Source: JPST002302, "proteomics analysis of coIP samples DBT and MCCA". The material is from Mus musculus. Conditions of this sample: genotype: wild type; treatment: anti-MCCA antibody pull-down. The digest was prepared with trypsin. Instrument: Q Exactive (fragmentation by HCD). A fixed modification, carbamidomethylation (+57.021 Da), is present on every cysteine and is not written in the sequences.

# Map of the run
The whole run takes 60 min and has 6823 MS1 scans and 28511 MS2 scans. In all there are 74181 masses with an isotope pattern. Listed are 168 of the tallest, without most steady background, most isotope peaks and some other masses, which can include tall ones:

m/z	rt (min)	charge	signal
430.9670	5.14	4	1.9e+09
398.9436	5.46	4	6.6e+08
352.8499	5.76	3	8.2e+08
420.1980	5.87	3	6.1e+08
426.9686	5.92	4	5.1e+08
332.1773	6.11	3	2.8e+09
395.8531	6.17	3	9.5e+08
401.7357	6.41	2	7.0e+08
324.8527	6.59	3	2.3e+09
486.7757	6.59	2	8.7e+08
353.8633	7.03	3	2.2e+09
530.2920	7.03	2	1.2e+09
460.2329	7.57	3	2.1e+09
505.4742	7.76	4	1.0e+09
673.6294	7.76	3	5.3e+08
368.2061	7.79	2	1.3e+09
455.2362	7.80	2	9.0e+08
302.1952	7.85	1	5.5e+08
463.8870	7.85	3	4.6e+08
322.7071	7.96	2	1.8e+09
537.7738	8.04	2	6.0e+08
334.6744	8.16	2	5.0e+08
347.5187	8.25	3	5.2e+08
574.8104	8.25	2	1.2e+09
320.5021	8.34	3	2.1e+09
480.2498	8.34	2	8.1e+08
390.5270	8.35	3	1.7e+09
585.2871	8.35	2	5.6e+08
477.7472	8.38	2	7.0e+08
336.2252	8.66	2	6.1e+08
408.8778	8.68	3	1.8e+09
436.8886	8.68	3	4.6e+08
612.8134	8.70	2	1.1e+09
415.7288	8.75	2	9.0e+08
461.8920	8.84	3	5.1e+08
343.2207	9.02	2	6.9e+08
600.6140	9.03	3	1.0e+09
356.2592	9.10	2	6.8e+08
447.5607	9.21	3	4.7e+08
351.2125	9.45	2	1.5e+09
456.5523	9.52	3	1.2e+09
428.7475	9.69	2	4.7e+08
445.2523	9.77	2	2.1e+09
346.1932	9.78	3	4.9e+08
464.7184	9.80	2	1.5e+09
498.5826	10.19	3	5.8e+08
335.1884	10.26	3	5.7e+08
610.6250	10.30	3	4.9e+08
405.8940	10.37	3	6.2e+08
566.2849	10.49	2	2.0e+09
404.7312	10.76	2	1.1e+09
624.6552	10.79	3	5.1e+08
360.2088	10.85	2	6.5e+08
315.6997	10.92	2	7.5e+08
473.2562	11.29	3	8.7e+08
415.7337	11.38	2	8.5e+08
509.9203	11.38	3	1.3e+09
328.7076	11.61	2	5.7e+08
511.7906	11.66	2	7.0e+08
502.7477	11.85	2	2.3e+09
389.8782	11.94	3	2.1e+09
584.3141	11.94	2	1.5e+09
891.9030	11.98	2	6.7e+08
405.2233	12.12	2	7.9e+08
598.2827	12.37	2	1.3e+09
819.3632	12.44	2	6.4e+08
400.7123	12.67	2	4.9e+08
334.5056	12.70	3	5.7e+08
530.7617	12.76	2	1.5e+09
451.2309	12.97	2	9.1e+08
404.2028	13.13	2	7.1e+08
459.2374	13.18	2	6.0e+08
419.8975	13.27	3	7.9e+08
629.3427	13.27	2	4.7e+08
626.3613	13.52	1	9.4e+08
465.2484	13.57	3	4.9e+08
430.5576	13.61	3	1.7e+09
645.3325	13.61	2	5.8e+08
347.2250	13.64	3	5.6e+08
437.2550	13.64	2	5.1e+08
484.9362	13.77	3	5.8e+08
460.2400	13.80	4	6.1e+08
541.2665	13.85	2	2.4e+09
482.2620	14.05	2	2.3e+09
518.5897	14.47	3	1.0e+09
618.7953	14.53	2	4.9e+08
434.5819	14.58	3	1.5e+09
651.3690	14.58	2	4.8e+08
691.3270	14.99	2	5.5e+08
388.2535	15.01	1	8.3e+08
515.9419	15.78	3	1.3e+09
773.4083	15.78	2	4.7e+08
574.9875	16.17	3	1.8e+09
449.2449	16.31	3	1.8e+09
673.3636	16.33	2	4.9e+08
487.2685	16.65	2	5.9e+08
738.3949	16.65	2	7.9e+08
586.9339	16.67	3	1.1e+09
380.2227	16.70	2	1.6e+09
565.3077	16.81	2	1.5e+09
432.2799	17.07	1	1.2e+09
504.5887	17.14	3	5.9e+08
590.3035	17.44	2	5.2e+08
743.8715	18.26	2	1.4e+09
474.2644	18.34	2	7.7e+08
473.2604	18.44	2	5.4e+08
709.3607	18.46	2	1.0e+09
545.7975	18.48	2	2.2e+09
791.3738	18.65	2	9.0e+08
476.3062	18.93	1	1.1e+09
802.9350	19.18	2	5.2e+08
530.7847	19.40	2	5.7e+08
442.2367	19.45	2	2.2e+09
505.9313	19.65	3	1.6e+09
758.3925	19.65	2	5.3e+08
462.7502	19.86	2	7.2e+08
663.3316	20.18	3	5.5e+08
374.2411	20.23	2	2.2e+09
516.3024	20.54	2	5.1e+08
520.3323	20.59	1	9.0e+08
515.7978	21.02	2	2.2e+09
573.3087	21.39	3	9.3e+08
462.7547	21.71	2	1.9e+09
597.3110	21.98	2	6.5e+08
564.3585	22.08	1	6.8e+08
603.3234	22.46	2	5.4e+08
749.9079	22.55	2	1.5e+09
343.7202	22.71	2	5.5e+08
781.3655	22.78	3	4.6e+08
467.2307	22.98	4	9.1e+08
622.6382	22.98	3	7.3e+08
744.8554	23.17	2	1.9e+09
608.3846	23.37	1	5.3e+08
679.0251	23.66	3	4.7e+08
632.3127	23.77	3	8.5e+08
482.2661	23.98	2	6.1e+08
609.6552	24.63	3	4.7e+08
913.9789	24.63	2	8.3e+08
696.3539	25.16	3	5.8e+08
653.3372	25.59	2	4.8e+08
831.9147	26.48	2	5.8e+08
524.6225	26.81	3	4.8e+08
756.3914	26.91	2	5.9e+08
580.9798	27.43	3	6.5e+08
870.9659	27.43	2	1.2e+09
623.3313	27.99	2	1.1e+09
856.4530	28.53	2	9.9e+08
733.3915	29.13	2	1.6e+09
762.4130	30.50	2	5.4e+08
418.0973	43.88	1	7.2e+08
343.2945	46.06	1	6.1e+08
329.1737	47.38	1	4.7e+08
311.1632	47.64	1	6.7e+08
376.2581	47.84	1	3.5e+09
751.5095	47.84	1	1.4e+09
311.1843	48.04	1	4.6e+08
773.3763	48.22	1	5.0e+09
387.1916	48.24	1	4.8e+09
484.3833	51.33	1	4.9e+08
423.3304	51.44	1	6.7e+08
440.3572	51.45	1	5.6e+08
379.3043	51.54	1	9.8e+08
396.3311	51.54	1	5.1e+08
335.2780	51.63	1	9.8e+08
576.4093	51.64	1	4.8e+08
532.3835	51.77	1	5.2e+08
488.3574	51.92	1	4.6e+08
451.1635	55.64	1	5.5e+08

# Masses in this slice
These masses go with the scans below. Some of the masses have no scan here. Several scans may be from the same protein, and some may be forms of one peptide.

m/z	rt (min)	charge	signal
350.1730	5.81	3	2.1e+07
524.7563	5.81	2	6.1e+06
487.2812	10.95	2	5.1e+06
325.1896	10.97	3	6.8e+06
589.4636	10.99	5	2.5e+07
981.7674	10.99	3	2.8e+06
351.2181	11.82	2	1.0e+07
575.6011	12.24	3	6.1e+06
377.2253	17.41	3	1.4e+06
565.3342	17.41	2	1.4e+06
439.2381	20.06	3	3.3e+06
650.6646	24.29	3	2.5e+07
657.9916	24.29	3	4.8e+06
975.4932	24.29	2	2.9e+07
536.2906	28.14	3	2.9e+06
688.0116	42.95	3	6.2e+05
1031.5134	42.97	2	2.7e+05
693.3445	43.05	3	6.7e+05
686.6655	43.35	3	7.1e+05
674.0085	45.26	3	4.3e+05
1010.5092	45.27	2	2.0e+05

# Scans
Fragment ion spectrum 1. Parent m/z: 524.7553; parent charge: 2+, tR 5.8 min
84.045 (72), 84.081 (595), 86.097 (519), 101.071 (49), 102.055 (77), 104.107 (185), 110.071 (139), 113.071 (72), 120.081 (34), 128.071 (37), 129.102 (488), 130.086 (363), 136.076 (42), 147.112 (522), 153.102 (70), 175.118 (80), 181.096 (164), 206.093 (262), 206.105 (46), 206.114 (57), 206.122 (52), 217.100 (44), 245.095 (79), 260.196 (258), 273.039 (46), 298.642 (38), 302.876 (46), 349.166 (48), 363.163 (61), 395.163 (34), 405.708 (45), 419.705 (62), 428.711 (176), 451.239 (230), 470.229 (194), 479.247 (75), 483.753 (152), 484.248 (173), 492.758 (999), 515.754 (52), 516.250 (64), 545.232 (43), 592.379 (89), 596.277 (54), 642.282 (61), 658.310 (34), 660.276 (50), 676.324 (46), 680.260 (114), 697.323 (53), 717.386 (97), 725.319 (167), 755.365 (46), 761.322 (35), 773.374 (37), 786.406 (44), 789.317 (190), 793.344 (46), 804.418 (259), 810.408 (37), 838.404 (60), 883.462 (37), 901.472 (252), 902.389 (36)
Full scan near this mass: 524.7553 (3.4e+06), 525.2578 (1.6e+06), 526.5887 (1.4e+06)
Fragment matches: 147.112 -> y1 +K | 260.196 -> y2 +L | 717.386 -> y6 | 804.418 -> y7 +S | 901.472 -> y8 +P | 451.239 -> y8²⁺ | 245.095 -> b2 +M(+15.99)P | 660.276 -> b6 | 789.317 -> b7 +E | 395.163 -> b7²⁺ | 129.102 -> y1-H2O | 130.086 -> y1-NH3 | 786.406 -> y7-H2O | 883.462 -> y8-H2O | 181.096 -> b2-CH4SO | 596.277 -> b6-CH4SO | 725.319 -> b7-CH4SO | 838.404 -> b8-CH4SO | 217.100 -> a2 | 761.322 -> a7 | 492.758 -> parent-CH4SO²⁺ | 515.754 -> parent-H2O²⁺ | 642.282 -> int(PSGRDE) | 84.045 -> E-H2O immonium | 84.081 -> K-NH3 immonium | 86.097 -> L/I immonium | 102.055 -> E immonium
Leading candidate: M(+15.99)PSGRDELK
Reliability: 99%
Alternative assignments: -

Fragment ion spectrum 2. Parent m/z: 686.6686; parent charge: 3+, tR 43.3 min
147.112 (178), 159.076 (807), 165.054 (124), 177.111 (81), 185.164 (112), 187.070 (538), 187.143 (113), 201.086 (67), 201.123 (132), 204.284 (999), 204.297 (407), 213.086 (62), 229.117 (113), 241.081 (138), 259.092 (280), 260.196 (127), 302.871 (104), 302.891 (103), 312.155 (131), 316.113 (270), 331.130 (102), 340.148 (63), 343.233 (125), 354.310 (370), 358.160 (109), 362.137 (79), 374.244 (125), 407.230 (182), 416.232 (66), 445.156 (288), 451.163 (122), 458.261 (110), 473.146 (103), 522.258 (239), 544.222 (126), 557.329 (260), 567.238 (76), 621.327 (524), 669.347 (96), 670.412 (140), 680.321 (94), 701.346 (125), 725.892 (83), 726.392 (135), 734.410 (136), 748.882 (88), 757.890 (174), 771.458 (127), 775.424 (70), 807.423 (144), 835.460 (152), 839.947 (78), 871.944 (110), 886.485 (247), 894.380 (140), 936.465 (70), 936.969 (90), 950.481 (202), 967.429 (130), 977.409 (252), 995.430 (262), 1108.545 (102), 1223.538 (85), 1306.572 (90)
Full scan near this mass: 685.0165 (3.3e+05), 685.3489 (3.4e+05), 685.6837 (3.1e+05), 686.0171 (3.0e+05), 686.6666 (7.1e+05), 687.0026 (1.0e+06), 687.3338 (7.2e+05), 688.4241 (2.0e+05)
Fragment matches: no ion series assigned
Leading candidate: no confident match

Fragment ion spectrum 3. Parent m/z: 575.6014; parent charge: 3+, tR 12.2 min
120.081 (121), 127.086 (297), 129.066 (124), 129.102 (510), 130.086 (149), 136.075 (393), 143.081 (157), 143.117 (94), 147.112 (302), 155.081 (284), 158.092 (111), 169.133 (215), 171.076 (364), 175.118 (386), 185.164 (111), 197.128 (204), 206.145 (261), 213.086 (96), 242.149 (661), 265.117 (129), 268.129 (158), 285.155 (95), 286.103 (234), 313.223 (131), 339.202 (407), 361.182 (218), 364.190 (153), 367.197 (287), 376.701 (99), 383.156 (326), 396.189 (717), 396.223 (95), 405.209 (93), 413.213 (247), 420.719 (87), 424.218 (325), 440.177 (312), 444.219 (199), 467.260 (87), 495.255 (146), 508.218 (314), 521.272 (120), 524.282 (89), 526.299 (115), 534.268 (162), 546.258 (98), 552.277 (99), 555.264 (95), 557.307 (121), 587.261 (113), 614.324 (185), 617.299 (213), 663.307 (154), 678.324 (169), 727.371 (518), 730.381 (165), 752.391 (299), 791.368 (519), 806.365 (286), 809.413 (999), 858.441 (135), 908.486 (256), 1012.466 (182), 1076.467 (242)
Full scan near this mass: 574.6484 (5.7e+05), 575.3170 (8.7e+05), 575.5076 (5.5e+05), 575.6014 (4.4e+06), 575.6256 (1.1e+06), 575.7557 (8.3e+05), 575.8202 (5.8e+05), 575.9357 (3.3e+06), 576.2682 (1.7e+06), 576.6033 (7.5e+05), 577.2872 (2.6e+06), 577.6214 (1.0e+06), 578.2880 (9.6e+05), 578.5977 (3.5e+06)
Fragment matches: 175.118 -> y1 +R | 361.182 -> y3 +GE | 508.218 -> y4 +M(+15.99) | 678.324 -> y6 +GL | 791.368 -> y7 +P(+15.99) | 1076.467 -> y10 +P(+15.99)GD | 587.261 -> y11²⁺ +P | 129.066 -> b2 +GA | 396.189 -> b5 +P(+15.99)GP | 495.255 -> b6 +V | 552.277 -> b7 +G | 158.092 -> y1-NH3 | 444.219 -> y4-CH4SO | 557.307 -> y5-CH4SO | 614.324 -> y6-CH4SO | 727.371 -> y7-CH4SO | 1012.466 -> y10-CH4SO | 555.264 -> y11-CH4SO²⁺ | 534.268 -> b7-H2O | 467.260 -> a6 | 524.282 -> a7 | 268.129 -> int(P(+15.99)GP) | 286.103 -> int(P(+15.99)GD) | 367.197 -> int(P(+15.99)GPV) | 383.156 -> int(PP(+15.99)GD) | 424.218 -> int(P(+15.99)GPVG) | 521.272 -> int(P(+15.99)GPVGP)
Leading candidate: GAP(+15.99)GPVGPP(+15.99)GDP(+15.99)GLM(+15.99)GER
Reliability: 35%
Alternative assignments: -

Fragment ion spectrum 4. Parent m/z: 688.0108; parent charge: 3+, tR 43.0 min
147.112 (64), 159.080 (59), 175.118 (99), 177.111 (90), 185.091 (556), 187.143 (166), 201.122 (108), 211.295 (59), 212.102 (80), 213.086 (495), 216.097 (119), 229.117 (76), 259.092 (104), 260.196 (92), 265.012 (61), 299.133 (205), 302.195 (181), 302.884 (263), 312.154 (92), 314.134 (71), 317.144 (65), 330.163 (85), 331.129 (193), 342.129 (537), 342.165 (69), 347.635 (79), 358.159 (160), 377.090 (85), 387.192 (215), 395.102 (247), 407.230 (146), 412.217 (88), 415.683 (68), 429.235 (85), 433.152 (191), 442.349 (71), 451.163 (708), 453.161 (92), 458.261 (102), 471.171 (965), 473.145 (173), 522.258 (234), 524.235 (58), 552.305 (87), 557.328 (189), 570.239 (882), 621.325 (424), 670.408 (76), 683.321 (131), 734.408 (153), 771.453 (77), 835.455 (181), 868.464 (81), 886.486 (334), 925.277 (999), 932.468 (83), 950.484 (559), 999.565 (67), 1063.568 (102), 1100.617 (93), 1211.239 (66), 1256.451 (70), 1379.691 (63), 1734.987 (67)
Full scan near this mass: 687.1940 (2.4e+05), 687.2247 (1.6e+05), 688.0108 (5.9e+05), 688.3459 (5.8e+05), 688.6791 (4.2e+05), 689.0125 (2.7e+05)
Fragment matches: 147.112 -> y1 +K | 260.196 -> y2 +I | 407.230 -> y3 +M(+15.99) | 522.258 -> y4 +D | 621.325 -> y5 +V | 734.408 -> y6 +I | 835.455 -> y7 +T | 950.484 -> y8 +D | 1063.568 -> y9 +I | 1379.691 -> y12 +SQT | 213.086 -> b2 +(+26.02)-DA | 342.129 -> b3 +E | 471.171 -> b4 +E | 570.239 -> b5 +V | 683.321 -> b6 +I | 458.261 -> y4-CH4SO | 557.328 -> y5-CH4SO | 670.408 -> y6-CH4SO | 771.453 -> y7-CH4SO | 886.486 -> y8-CH4SO | 932.468 -> y8-H2O | 999.565 -> y9-CH4SO | 1100.617 -> y10-CH4SO | 453.161 -> b4-H2O | 185.091 -> a2 | 314.134 -> a3 | 201.122 -> int(IS) | 216.097 -> int(SQ) | 229.117 -> int(EV) | 259.092 -> int(EE) | 299.133 -> int(SQT-H2O) | 312.154 -> int(TID-H2O) | 317.144 -> int(SQT) | 330.163 -> int(TID) | 358.159 -> int(EEV) | 429.235 -> int(EVIS)
Leading candidate: (+26.02)-DAEEVISQTIDTIVDM(+15.99)IK
Reliability: 90%
Alternative assignments: -

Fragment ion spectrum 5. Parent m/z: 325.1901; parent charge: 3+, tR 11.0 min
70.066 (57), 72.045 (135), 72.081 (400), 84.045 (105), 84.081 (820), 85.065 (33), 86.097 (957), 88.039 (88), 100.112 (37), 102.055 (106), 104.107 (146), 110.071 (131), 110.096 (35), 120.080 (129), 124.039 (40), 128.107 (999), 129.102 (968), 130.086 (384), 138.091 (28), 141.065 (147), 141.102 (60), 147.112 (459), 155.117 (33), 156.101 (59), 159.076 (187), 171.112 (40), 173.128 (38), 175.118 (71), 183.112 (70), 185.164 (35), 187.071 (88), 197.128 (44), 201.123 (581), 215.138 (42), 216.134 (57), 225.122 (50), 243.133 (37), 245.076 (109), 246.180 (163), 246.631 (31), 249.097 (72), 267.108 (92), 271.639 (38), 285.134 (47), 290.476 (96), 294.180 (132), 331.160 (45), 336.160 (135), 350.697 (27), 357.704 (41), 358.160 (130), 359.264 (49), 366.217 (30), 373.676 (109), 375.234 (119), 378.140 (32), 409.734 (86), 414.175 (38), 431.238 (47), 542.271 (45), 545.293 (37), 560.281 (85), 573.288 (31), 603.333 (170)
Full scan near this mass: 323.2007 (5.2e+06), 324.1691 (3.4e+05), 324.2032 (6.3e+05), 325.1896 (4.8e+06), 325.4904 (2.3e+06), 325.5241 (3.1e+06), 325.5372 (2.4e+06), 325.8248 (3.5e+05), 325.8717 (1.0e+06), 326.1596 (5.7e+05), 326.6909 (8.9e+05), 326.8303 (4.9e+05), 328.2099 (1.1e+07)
Fragment matches: 147.112 -> y1 +K | 246.180 -> y2 +V | 359.264 -> y3 +L | 603.333 -> y5 +DE | 366.217 -> y6²⁺ +K | 409.734 -> y7²⁺ +S | 156.101 -> b1 +(+42.01)-L | 243.133 -> b2 +S | 129.102 -> y1-H2O | 130.086 -> y1-NH3 | 357.704 -> y6-NH3²⁺ | 225.122 -> b2-H2O | 128.107 -> a1 | 215.138 -> a2 | 216.134 -> int(SK) | 245.076 -> int(DE) | 331.160 -> int(SKD) | 358.160 -> int(DEL) | 72.081 -> V immonium | 84.045 -> E-H2O immonium | 84.081 -> K-NH3 immonium | 86.097 -> L/I immonium | 88.039 -> D immonium | 102.055 -> E immonium
Leading candidate: (+42.01)-LSKDELVK
Reliability: 85%
Alternative assignments: -

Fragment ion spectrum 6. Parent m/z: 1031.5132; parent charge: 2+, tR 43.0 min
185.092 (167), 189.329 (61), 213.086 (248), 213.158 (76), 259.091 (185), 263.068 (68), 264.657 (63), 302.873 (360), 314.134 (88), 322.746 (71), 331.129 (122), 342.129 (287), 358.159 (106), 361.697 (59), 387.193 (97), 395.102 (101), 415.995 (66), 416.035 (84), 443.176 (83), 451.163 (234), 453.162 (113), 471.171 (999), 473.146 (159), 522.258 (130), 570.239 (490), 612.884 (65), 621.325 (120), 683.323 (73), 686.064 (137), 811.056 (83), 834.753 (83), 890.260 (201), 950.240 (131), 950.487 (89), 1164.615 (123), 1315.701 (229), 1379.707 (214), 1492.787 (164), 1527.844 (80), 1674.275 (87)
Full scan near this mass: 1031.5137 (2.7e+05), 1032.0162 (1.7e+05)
Same neutral mass as scan 4, at another charge and at about the same time. The peaks in common include that scan's b3, b4, b5, b6, y4, y5, y8 and y12.
Fragment matches: 522.258 -> y4 | 621.325 -> y5 +V | 950.487 -> y8 +DTI | 1164.615 -> y10 +TI | 1379.707 -> y12 +SQ | 1492.787 -> y13 +I | 213.086 -> b2 +(+26.02)-DA | 342.129 -> b3 +E | 471.171 -> b4 +E | 570.239 -> b5 +V | 683.323 -> b6 +I | 1315.701 -> y12-CH4SO | 453.162 -> b4-H2O | 185.092 -> a2 | 314.134 -> a3 | 443.176 -> a4 | 213.158 -> int(VI) | 259.091 -> int(EE) | 263.068 -> int(DM(+15.99)) | 358.159 -> int(EEV)
Leading candidate: (+26.02)-DAEEVISQTIDTIVDM(+15.99)IK
Reliability: 85%
Alternative assignments: -

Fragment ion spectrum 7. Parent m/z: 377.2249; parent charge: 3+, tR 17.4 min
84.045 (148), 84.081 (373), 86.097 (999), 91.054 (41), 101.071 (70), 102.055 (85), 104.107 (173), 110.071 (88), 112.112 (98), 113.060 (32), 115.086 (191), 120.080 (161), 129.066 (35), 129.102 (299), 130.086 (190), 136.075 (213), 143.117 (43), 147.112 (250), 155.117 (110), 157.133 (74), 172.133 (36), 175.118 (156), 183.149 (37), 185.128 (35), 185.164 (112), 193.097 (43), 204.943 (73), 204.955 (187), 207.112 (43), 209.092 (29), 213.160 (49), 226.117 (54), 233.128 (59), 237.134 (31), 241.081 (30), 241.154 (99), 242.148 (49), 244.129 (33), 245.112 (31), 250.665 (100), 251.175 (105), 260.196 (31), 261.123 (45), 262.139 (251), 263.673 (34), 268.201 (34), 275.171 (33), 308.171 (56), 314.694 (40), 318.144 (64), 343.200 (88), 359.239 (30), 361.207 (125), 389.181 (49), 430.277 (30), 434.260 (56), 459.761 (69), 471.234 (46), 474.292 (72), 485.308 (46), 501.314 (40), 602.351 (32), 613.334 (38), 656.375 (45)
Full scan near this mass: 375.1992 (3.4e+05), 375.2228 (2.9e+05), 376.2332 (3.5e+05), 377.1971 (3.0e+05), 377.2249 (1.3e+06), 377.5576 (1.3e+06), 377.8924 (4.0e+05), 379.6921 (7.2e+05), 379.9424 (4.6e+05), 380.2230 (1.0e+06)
Fragment matches: 147.112 -> y1 +K | 262.139 -> y2 +D | 361.207 -> y3 +V | 474.292 -> y4 +L | 602.351 -> y6 +GA | 268.201 -> b2 +(+26.02)-LK | 656.375 -> b6 | 129.102 -> y1-H2O | 130.086 -> y1-NH3 | 244.129 -> y2-H2O | 245.112 -> y2-NH3 | 343.200 -> y3-H2O | 251.175 -> b2-NH3 | 112.112 -> a1 | 101.071 -> int(GA-CO) | 129.066 -> int(GA) | 157.133 -> int(AL-CO) | 185.128 -> int(AL) | 185.164 -> int(LV-CO) | 213.160 -> int(LV) | 233.128 -> int(PY-CO) | 242.148 -> int(GAL) | 261.123 -> int(PY) | 318.144 -> int(PYG) | 389.181 -> int(PYGA) | 84.081 -> K-NH3 immonium | 86.097 -> L/I immonium | 136.075 -> Y immonium
Leading candidate: (+26.02)-LKPYGALVDK
Reliability: 85%
Alternative assignments: -

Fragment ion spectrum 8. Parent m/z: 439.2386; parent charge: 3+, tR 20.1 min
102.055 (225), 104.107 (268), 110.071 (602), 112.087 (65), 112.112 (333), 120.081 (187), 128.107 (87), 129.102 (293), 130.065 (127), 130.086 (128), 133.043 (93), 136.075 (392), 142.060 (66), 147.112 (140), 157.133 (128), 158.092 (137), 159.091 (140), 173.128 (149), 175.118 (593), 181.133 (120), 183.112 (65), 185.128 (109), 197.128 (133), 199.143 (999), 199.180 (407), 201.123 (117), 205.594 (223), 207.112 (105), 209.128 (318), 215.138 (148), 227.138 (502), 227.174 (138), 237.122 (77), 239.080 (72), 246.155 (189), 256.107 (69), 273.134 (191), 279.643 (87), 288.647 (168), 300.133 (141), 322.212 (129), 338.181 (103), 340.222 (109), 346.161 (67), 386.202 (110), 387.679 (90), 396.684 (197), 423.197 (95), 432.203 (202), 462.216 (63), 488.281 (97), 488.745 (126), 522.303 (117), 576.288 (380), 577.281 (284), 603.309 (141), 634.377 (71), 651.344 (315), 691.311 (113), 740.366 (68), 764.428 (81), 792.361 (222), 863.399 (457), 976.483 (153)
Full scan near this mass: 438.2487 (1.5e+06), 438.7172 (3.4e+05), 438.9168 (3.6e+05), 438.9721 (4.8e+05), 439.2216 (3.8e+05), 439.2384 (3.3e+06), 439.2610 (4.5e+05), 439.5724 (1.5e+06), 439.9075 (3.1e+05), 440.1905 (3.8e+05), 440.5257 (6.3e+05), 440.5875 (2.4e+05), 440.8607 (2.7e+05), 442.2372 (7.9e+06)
Fragment matches: 175.118 -> y1 +R | 338.181 -> y2 +Y | 576.288 -> y4 +HT | 288.647 -> y4²⁺ | 691.311 -> y5 +D | 346.161 -> y5²⁺ | 792.361 -> y6 +T | 396.684 -> y6²⁺ | 863.399 -> y7 +A | 432.203 -> y7²⁺ | 976.483 -> y8 +I | 488.745 -> y8²⁺ | 227.138 -> b2 +(+26.02)-LS | 340.222 -> b3 +I | 158.092 -> y1-NH3 | 279.643 -> y4-H2O²⁺ | 387.679 -> y6-H2O²⁺ | 423.197 -> y7-H2O²⁺ | 209.128 -> b2-H2O | 322.212 -> b3-H2O | 112.112 -> a1 | 199.143 -> a2 | 157.133 -> int(IA-CO) | 173.128 -> int(SI-CO) | 183.112 -> int(SI-H2O) | 185.128 -> int(IA) | 199.180 -> int(II-CO) | 201.123 -> int(SI) | 227.174 -> int(II) | 110.071 -> H immonium | 112.087 -> R-NH3 immonium | 136.075 -> Y immonium
Leading candidate: (+26.02)-LSIIATDHTYR
Reliability: 85%
Alternative assignments: -

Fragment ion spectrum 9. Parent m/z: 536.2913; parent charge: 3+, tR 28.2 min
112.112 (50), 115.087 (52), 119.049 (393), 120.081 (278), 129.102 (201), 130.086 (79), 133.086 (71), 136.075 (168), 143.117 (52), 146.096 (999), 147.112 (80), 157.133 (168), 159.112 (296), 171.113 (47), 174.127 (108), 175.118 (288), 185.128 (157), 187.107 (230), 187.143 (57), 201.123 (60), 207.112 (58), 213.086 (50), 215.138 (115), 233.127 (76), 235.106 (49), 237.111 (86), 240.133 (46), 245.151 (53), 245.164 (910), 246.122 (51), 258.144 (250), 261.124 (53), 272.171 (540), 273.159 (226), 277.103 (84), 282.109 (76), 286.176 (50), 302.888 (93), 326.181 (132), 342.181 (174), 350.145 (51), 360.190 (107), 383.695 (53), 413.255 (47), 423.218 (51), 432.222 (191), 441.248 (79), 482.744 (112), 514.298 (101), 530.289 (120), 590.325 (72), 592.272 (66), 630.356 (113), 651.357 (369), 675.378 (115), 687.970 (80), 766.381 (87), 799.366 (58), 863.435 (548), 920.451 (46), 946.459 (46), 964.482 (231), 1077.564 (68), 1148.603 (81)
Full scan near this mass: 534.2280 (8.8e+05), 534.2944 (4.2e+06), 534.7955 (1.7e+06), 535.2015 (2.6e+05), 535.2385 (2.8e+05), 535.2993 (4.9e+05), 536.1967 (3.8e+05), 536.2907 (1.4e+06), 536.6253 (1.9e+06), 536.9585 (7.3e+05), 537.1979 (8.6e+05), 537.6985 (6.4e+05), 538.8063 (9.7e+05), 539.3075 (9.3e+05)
Fragment matches: 175.118 -> y1 +R | 272.171 -> y2 +P | 514.298 -> y4 +LE | 651.357 -> y5 +H | 326.181 -> y5²⁺ | 766.381 -> y6 +D | 383.695 -> y6²⁺ | 863.435 -> y7 +P | 432.222 -> y7²⁺ | 964.482 -> y8 +T | 482.744 -> y8²⁺ | 1077.564 -> y9 +I | 1148.603 -> y10 +A | 273.159 -> b2 +(+26.02)-VF | 360.190 -> b3 +S | 423.218 -> y7-H2O²⁺ | 342.181 -> b3-H2O | 441.248 -> b4-H2O | 245.164 -> a2 | 143.117 -> int(VA-CO) | 157.133 -> int(AI-CO) | 159.112 -> int(SV-CO) | 171.113 -> int(VA) | 185.128 -> int(AI) | 187.107 -> int(SV) | 187.143 -> int(IT-CO) | 207.112 -> int(FS-CO) | 213.086 -> int(PD) | 215.138 -> int(IT) | 235.106 -> int(FS) | 240.133 -> int(SVA-H2O) | 258.144 -> int(SVA) | 286.176 -> int(AIT) | 350.145 -> int(PDH) | 592.272 -> int(PDHLE) | 120.081 -> F immonium
Leading candidate: (+26.02)-VFSVAITPDHLEPR
Reliability: 85%
Alternative assignments: -

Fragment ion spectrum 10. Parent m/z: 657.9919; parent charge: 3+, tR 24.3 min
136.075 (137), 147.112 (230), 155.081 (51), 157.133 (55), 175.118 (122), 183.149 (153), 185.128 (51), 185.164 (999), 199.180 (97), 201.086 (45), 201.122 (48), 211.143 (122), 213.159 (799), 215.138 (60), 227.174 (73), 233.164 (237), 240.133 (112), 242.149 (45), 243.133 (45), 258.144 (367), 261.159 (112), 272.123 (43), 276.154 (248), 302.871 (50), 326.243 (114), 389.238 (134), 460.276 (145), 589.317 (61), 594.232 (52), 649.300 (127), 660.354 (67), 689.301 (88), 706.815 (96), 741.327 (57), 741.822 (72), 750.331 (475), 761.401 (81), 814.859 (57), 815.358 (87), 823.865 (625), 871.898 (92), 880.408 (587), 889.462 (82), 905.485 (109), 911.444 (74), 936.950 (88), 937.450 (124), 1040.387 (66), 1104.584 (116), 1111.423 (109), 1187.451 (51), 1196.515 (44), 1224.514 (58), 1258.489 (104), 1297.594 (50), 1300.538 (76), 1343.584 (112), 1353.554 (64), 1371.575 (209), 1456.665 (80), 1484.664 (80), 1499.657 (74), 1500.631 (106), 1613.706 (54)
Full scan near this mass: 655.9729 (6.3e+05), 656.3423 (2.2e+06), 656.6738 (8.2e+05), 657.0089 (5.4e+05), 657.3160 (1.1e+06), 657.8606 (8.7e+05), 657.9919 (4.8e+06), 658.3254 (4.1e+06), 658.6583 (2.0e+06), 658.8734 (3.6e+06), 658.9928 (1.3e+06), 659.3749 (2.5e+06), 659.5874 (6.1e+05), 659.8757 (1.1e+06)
Fragment matches: no ion series assigned
Leading candidate: none found

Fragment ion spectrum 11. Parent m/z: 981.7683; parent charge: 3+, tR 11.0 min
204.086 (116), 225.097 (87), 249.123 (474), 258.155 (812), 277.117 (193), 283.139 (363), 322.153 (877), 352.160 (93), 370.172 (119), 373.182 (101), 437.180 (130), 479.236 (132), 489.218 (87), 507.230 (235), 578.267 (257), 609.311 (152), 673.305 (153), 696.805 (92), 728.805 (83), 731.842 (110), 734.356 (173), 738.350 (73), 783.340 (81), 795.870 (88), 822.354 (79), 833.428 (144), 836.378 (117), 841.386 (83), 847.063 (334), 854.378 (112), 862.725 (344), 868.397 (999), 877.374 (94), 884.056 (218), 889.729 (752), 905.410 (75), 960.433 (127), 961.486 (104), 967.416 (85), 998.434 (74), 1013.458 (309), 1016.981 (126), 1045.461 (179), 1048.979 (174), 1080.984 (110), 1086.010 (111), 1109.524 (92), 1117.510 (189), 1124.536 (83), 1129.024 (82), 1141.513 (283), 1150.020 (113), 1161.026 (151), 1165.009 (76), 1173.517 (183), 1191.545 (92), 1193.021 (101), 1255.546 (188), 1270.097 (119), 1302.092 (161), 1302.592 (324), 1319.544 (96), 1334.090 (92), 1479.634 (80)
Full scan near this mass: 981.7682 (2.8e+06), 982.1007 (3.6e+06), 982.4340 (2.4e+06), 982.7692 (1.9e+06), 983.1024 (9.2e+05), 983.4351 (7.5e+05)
Fragment matches: 322.153 -> y2 +M(+15.99)R | 437.180 -> y3 +D | 673.305 -> y5 +HV | 1319.544 -> y10 | 728.805 -> y11²⁺ +H | 967.416 -> y15²⁺ | 1045.461 -> y17²⁺ +GV | 1080.984 -> y18²⁺ +A | 1193.021 -> y20²⁺ +SH | 1334.090 -> y23²⁺ +PGQ | 889.729 -> y23³⁺ | 277.117 -> b2 +FE | 783.340 -> b7 | 854.378 -> b8 +A | 258.155 -> y2-CH4SO | 373.182 -> y3-CH4SO | 609.311 -> y5-CH4SO | 738.350 -> y6-CH4SO | 1255.546 -> y10-CH4SO | 696.805 -> y11-CH4SO²⁺ | 1479.634 -> y12-CH4SO | 1013.458 -> y17-CH4SO²⁺ | 1048.979 -> y18-CH4SO²⁺ | 1161.026 -> y20-CH4SO²⁺ | 1302.092 -> y23-CH4SO²⁺ | 998.434 -> b18-H2O²⁺ | 249.123 -> a2 | 960.433 -> parent-CH4SO³⁺ | 283.139 -> int(PGQ) | 352.160 -> int(HVD) | 370.172 -> int(PGQS) | 507.230 -> int(PGQSH) | 578.267 -> int(PGQSHA) | 1302.592 -> y23-CH4SO²⁺ 13C
Leading candidate: FEPGQSHAGVVQYSHNQM(+15.99)QEHVDM(+15.99)R
Reliability: 90%
Alternative assignments: -

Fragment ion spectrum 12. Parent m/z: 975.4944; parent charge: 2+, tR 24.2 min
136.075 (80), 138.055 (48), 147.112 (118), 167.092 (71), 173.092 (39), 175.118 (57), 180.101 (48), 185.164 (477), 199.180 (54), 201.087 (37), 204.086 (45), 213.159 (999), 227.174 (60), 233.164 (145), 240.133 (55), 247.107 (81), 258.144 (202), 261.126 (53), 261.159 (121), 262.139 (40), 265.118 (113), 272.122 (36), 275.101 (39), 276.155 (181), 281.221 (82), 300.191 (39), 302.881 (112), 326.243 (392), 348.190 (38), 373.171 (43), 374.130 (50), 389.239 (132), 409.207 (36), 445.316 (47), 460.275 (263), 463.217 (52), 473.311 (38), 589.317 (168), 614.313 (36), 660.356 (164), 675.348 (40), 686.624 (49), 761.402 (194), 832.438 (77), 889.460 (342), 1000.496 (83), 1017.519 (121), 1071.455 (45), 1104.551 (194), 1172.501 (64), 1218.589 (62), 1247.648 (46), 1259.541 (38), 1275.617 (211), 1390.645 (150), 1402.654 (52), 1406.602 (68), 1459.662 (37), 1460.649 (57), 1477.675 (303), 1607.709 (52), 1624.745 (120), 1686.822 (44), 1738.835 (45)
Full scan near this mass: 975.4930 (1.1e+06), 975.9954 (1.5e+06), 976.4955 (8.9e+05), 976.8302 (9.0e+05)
Fragment matches: 147.112 -> y1 +K | 276.155 -> y2 +E | 389.239 -> y3 +I | 460.275 -> y4 +A | 589.317 -> y5 +E | 660.356 -> y6 +A | 761.402 -> y7 +T | 832.438 -> y8 +A | 889.460 -> y9 +G | 1017.519 -> y10 +Q | 1104.551 -> y11 +S | 1218.589 -> y12 +N | 1275.617 -> y13 +G | 1390.645 -> y14 +D | 1477.675 -> y15 +S | 1624.745 -> y16 +F | 213.159 -> b2 +VL | 326.243 -> b3 +L | 473.311 -> b4 +F | 258.144 -> y2-H2O | 1000.496 -> y10-NH3 | 1459.662 -> y15-H2O | 1460.649 -> y15-NH3 | 1607.709 -> y16-NH3 | 185.164 -> a2 | 445.316 -> a4 | 173.092 -> int(AT) | 199.180 -> int(LL-CO) | 201.087 -> int(AE) | 227.174 -> int(LL) | 233.164 -> int(LF-CO) | 261.159 -> int(LF) | 272.122 -> int(AEA) | 348.190 -> int(LFS) | 373.171 -> int(ATAE) | 374.130 -> int(SDGN)
Leading candidate: VLLFSDGNSQGATAEAIEK
Reliability: 99%
Alternative assignments: -
Probable co-eluting peptide: LM(+15.99)ATLFSTYASADTGDSGK (2+, m/z 976.44): 261.126 -> b2 | 463.217 -> y5 | 1071.455 -> y11 | 1172.501 -> y12 | 1259.541 -> y13 | 1406.602 -> y14

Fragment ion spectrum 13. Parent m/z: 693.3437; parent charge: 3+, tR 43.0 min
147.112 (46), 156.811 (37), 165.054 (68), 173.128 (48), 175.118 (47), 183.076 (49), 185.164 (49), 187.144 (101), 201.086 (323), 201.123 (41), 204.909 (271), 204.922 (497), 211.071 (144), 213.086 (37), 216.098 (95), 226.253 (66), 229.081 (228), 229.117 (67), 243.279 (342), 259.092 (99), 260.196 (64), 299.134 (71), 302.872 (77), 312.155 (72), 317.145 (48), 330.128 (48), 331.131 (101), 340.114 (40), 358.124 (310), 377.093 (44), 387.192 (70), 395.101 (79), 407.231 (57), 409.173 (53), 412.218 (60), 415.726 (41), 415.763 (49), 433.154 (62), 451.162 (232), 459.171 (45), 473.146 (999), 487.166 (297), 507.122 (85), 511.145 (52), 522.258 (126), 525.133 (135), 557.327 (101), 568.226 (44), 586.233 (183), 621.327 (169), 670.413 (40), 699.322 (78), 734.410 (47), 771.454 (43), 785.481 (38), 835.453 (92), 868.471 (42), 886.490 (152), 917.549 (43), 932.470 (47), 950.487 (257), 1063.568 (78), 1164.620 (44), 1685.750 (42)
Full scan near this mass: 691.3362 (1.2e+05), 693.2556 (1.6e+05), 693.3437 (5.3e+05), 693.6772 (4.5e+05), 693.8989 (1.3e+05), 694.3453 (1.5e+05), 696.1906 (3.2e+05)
Compared with scan 6, this peptide measures about 16.00 Da heavier. Shared peaks include that scan's y4, y5, y8 and y10. Moved by the same mass: scan 6's b2 to 229.081, b3 to 358.124, b4 to 487.166, b5 to 586.233, b6 to 699.322.
Fragment matches: 147.112 -> y1 +K | 260.196 -> y2 +I | 407.231 -> y3 +M(+15.99) | 522.258 -> y4 +D | 621.327 -> y5 +V | 734.410 -> y6 +I | 835.453 -> y7 +T | 950.487 -> y8 +D | 1063.568 -> y9 +I | 1164.620 -> y10 +T | 229.081 -> b2 +(+42.01)-DA | 358.124 -> b3 +E | 487.166 -> b4 +E | 586.233 -> b5 +V | 699.322 -> b6 +I | 557.327 -> y5-CH4SO | 670.413 -> y6-CH4SO | 771.454 -> y7-CH4SO | 886.490 -> y8-CH4SO | 932.470 -> y8-H2O | 211.071 -> b2-H2O | 340.114 -> b3-H2O | 568.226 -> b5-H2O | 201.086 -> a2 | 330.128 -> a3 | 459.171 -> a4 | 299.134 -> int(SQT-H2O) | 317.145 -> int(SQT)
Leading candidate: (+42.01)-DAEEVISQTIDTIVDM(+15.99)IK
Reliability: 80%
Alternative assignments: -

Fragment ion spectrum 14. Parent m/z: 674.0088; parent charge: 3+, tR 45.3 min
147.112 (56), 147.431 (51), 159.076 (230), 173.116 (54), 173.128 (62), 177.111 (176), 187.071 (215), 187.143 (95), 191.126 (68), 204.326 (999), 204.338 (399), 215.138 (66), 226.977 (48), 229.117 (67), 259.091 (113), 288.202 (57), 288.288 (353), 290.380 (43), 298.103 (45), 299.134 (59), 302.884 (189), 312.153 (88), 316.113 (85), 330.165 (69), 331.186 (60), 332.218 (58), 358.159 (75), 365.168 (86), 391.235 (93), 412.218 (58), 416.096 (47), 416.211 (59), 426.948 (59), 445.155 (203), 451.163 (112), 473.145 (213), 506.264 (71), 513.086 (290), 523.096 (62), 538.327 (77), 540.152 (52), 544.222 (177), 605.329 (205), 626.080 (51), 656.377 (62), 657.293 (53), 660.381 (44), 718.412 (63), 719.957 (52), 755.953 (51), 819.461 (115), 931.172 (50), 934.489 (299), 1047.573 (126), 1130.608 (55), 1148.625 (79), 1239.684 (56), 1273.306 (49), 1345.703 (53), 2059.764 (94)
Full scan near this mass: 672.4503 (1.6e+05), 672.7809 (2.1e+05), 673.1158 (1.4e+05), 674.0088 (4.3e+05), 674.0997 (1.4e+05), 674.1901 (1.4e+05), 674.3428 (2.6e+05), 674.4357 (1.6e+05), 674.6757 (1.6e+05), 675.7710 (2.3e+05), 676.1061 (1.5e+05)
Fragment matches: 147.112 -> y1 +K | 391.235 -> y3 +MI | 506.264 -> y4 +D | 605.329 -> y5 +V | 718.412 -> y6 +I | 819.461 -> y7 +T | 934.489 -> y8 +D | 1047.573 -> y9 +I | 1148.625 -> y10 +T | 187.071 -> b2 +DA | 316.113 -> b3 +E | 445.155 -> b4 +E | 544.222 -> b5 +V | 1130.608 -> y10-H2O | 1345.703 -> y12-H2O | 298.103 -> b3-H2O | 159.076 -> a2 | 312.153 -> int(TID-H2O) | 330.165 -> int(TID) | 358.159 -> int(EEV)
Leading candidate: DAEEVISQTIDTIVDMIK
Reliability: 99%
Alternative assignments: -

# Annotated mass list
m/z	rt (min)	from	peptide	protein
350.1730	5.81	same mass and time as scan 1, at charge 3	M(+15.99)PSGRDELK	Col6a1
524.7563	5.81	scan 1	M(+15.99)PSGRDELK	Col6a1
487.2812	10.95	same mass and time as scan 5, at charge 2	(+42.01)-LSKDELVK	Col6a1
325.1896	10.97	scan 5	(+42.01)-LSKDELVK	Col6a1
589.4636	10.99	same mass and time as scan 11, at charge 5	FEPGQSHAGVVQYSHNQM(+15.99)QEHVDM(+15.99)R	Col6a1
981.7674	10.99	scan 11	FEPGQSHAGVVQYSHNQM(+15.99)QEHVDM(+15.99)R	Col6a1
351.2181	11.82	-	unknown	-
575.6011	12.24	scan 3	GAP(+15.99)GPVGPP(+15.99)GDP(+15.99)GLM(+15.99)GER (only a guess)	Col6a1, if the peptide is right
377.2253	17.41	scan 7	(+26.02)-LKPYGALVDK	Col6a1
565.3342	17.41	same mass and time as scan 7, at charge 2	(+26.02)-LKPYGALVDK	Col6a1
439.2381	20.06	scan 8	(+26.02)-LSIIATDHTYR	Col6a1
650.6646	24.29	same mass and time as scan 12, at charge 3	VLLFSDGNSQGATAEAIEK	Col6a1
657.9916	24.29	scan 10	unknown	-
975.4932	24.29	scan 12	VLLFSDGNSQGATAEAIEK	Col6a1
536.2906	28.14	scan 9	(+26.02)-VFSVAITPDHLEPR	Col6a1
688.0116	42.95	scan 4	(+26.02)-DAEEVISQTIDTIVDM(+15.99)IK	Col6a1
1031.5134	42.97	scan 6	(+26.02)-DAEEVISQTIDTIVDM(+15.99)IK	Col6a1
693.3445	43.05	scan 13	(+42.01)-DAEEVISQTIDTIVDM(+15.99)IK (uncertain)	Col6a1, if the peptide is right
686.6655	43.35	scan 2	unknown	-
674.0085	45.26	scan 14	DAEEVISQTIDTIVDMIK	Col6a1
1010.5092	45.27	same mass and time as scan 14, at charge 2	DAEEVISQTIDTIVDMIK	Col6a1

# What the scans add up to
- Scans 1, 4, 5, 6, 7, 8, 9, 11, 12 and 14: 8 peptides of Collagen alpha-1(VI) chain (Col6a1, Q04857). These scans cover residues 51-60, 105-113, 185-209, 222-239, 644-676 and 936-954 of its 1025 residues. Scans 3 and 13 may belong here too.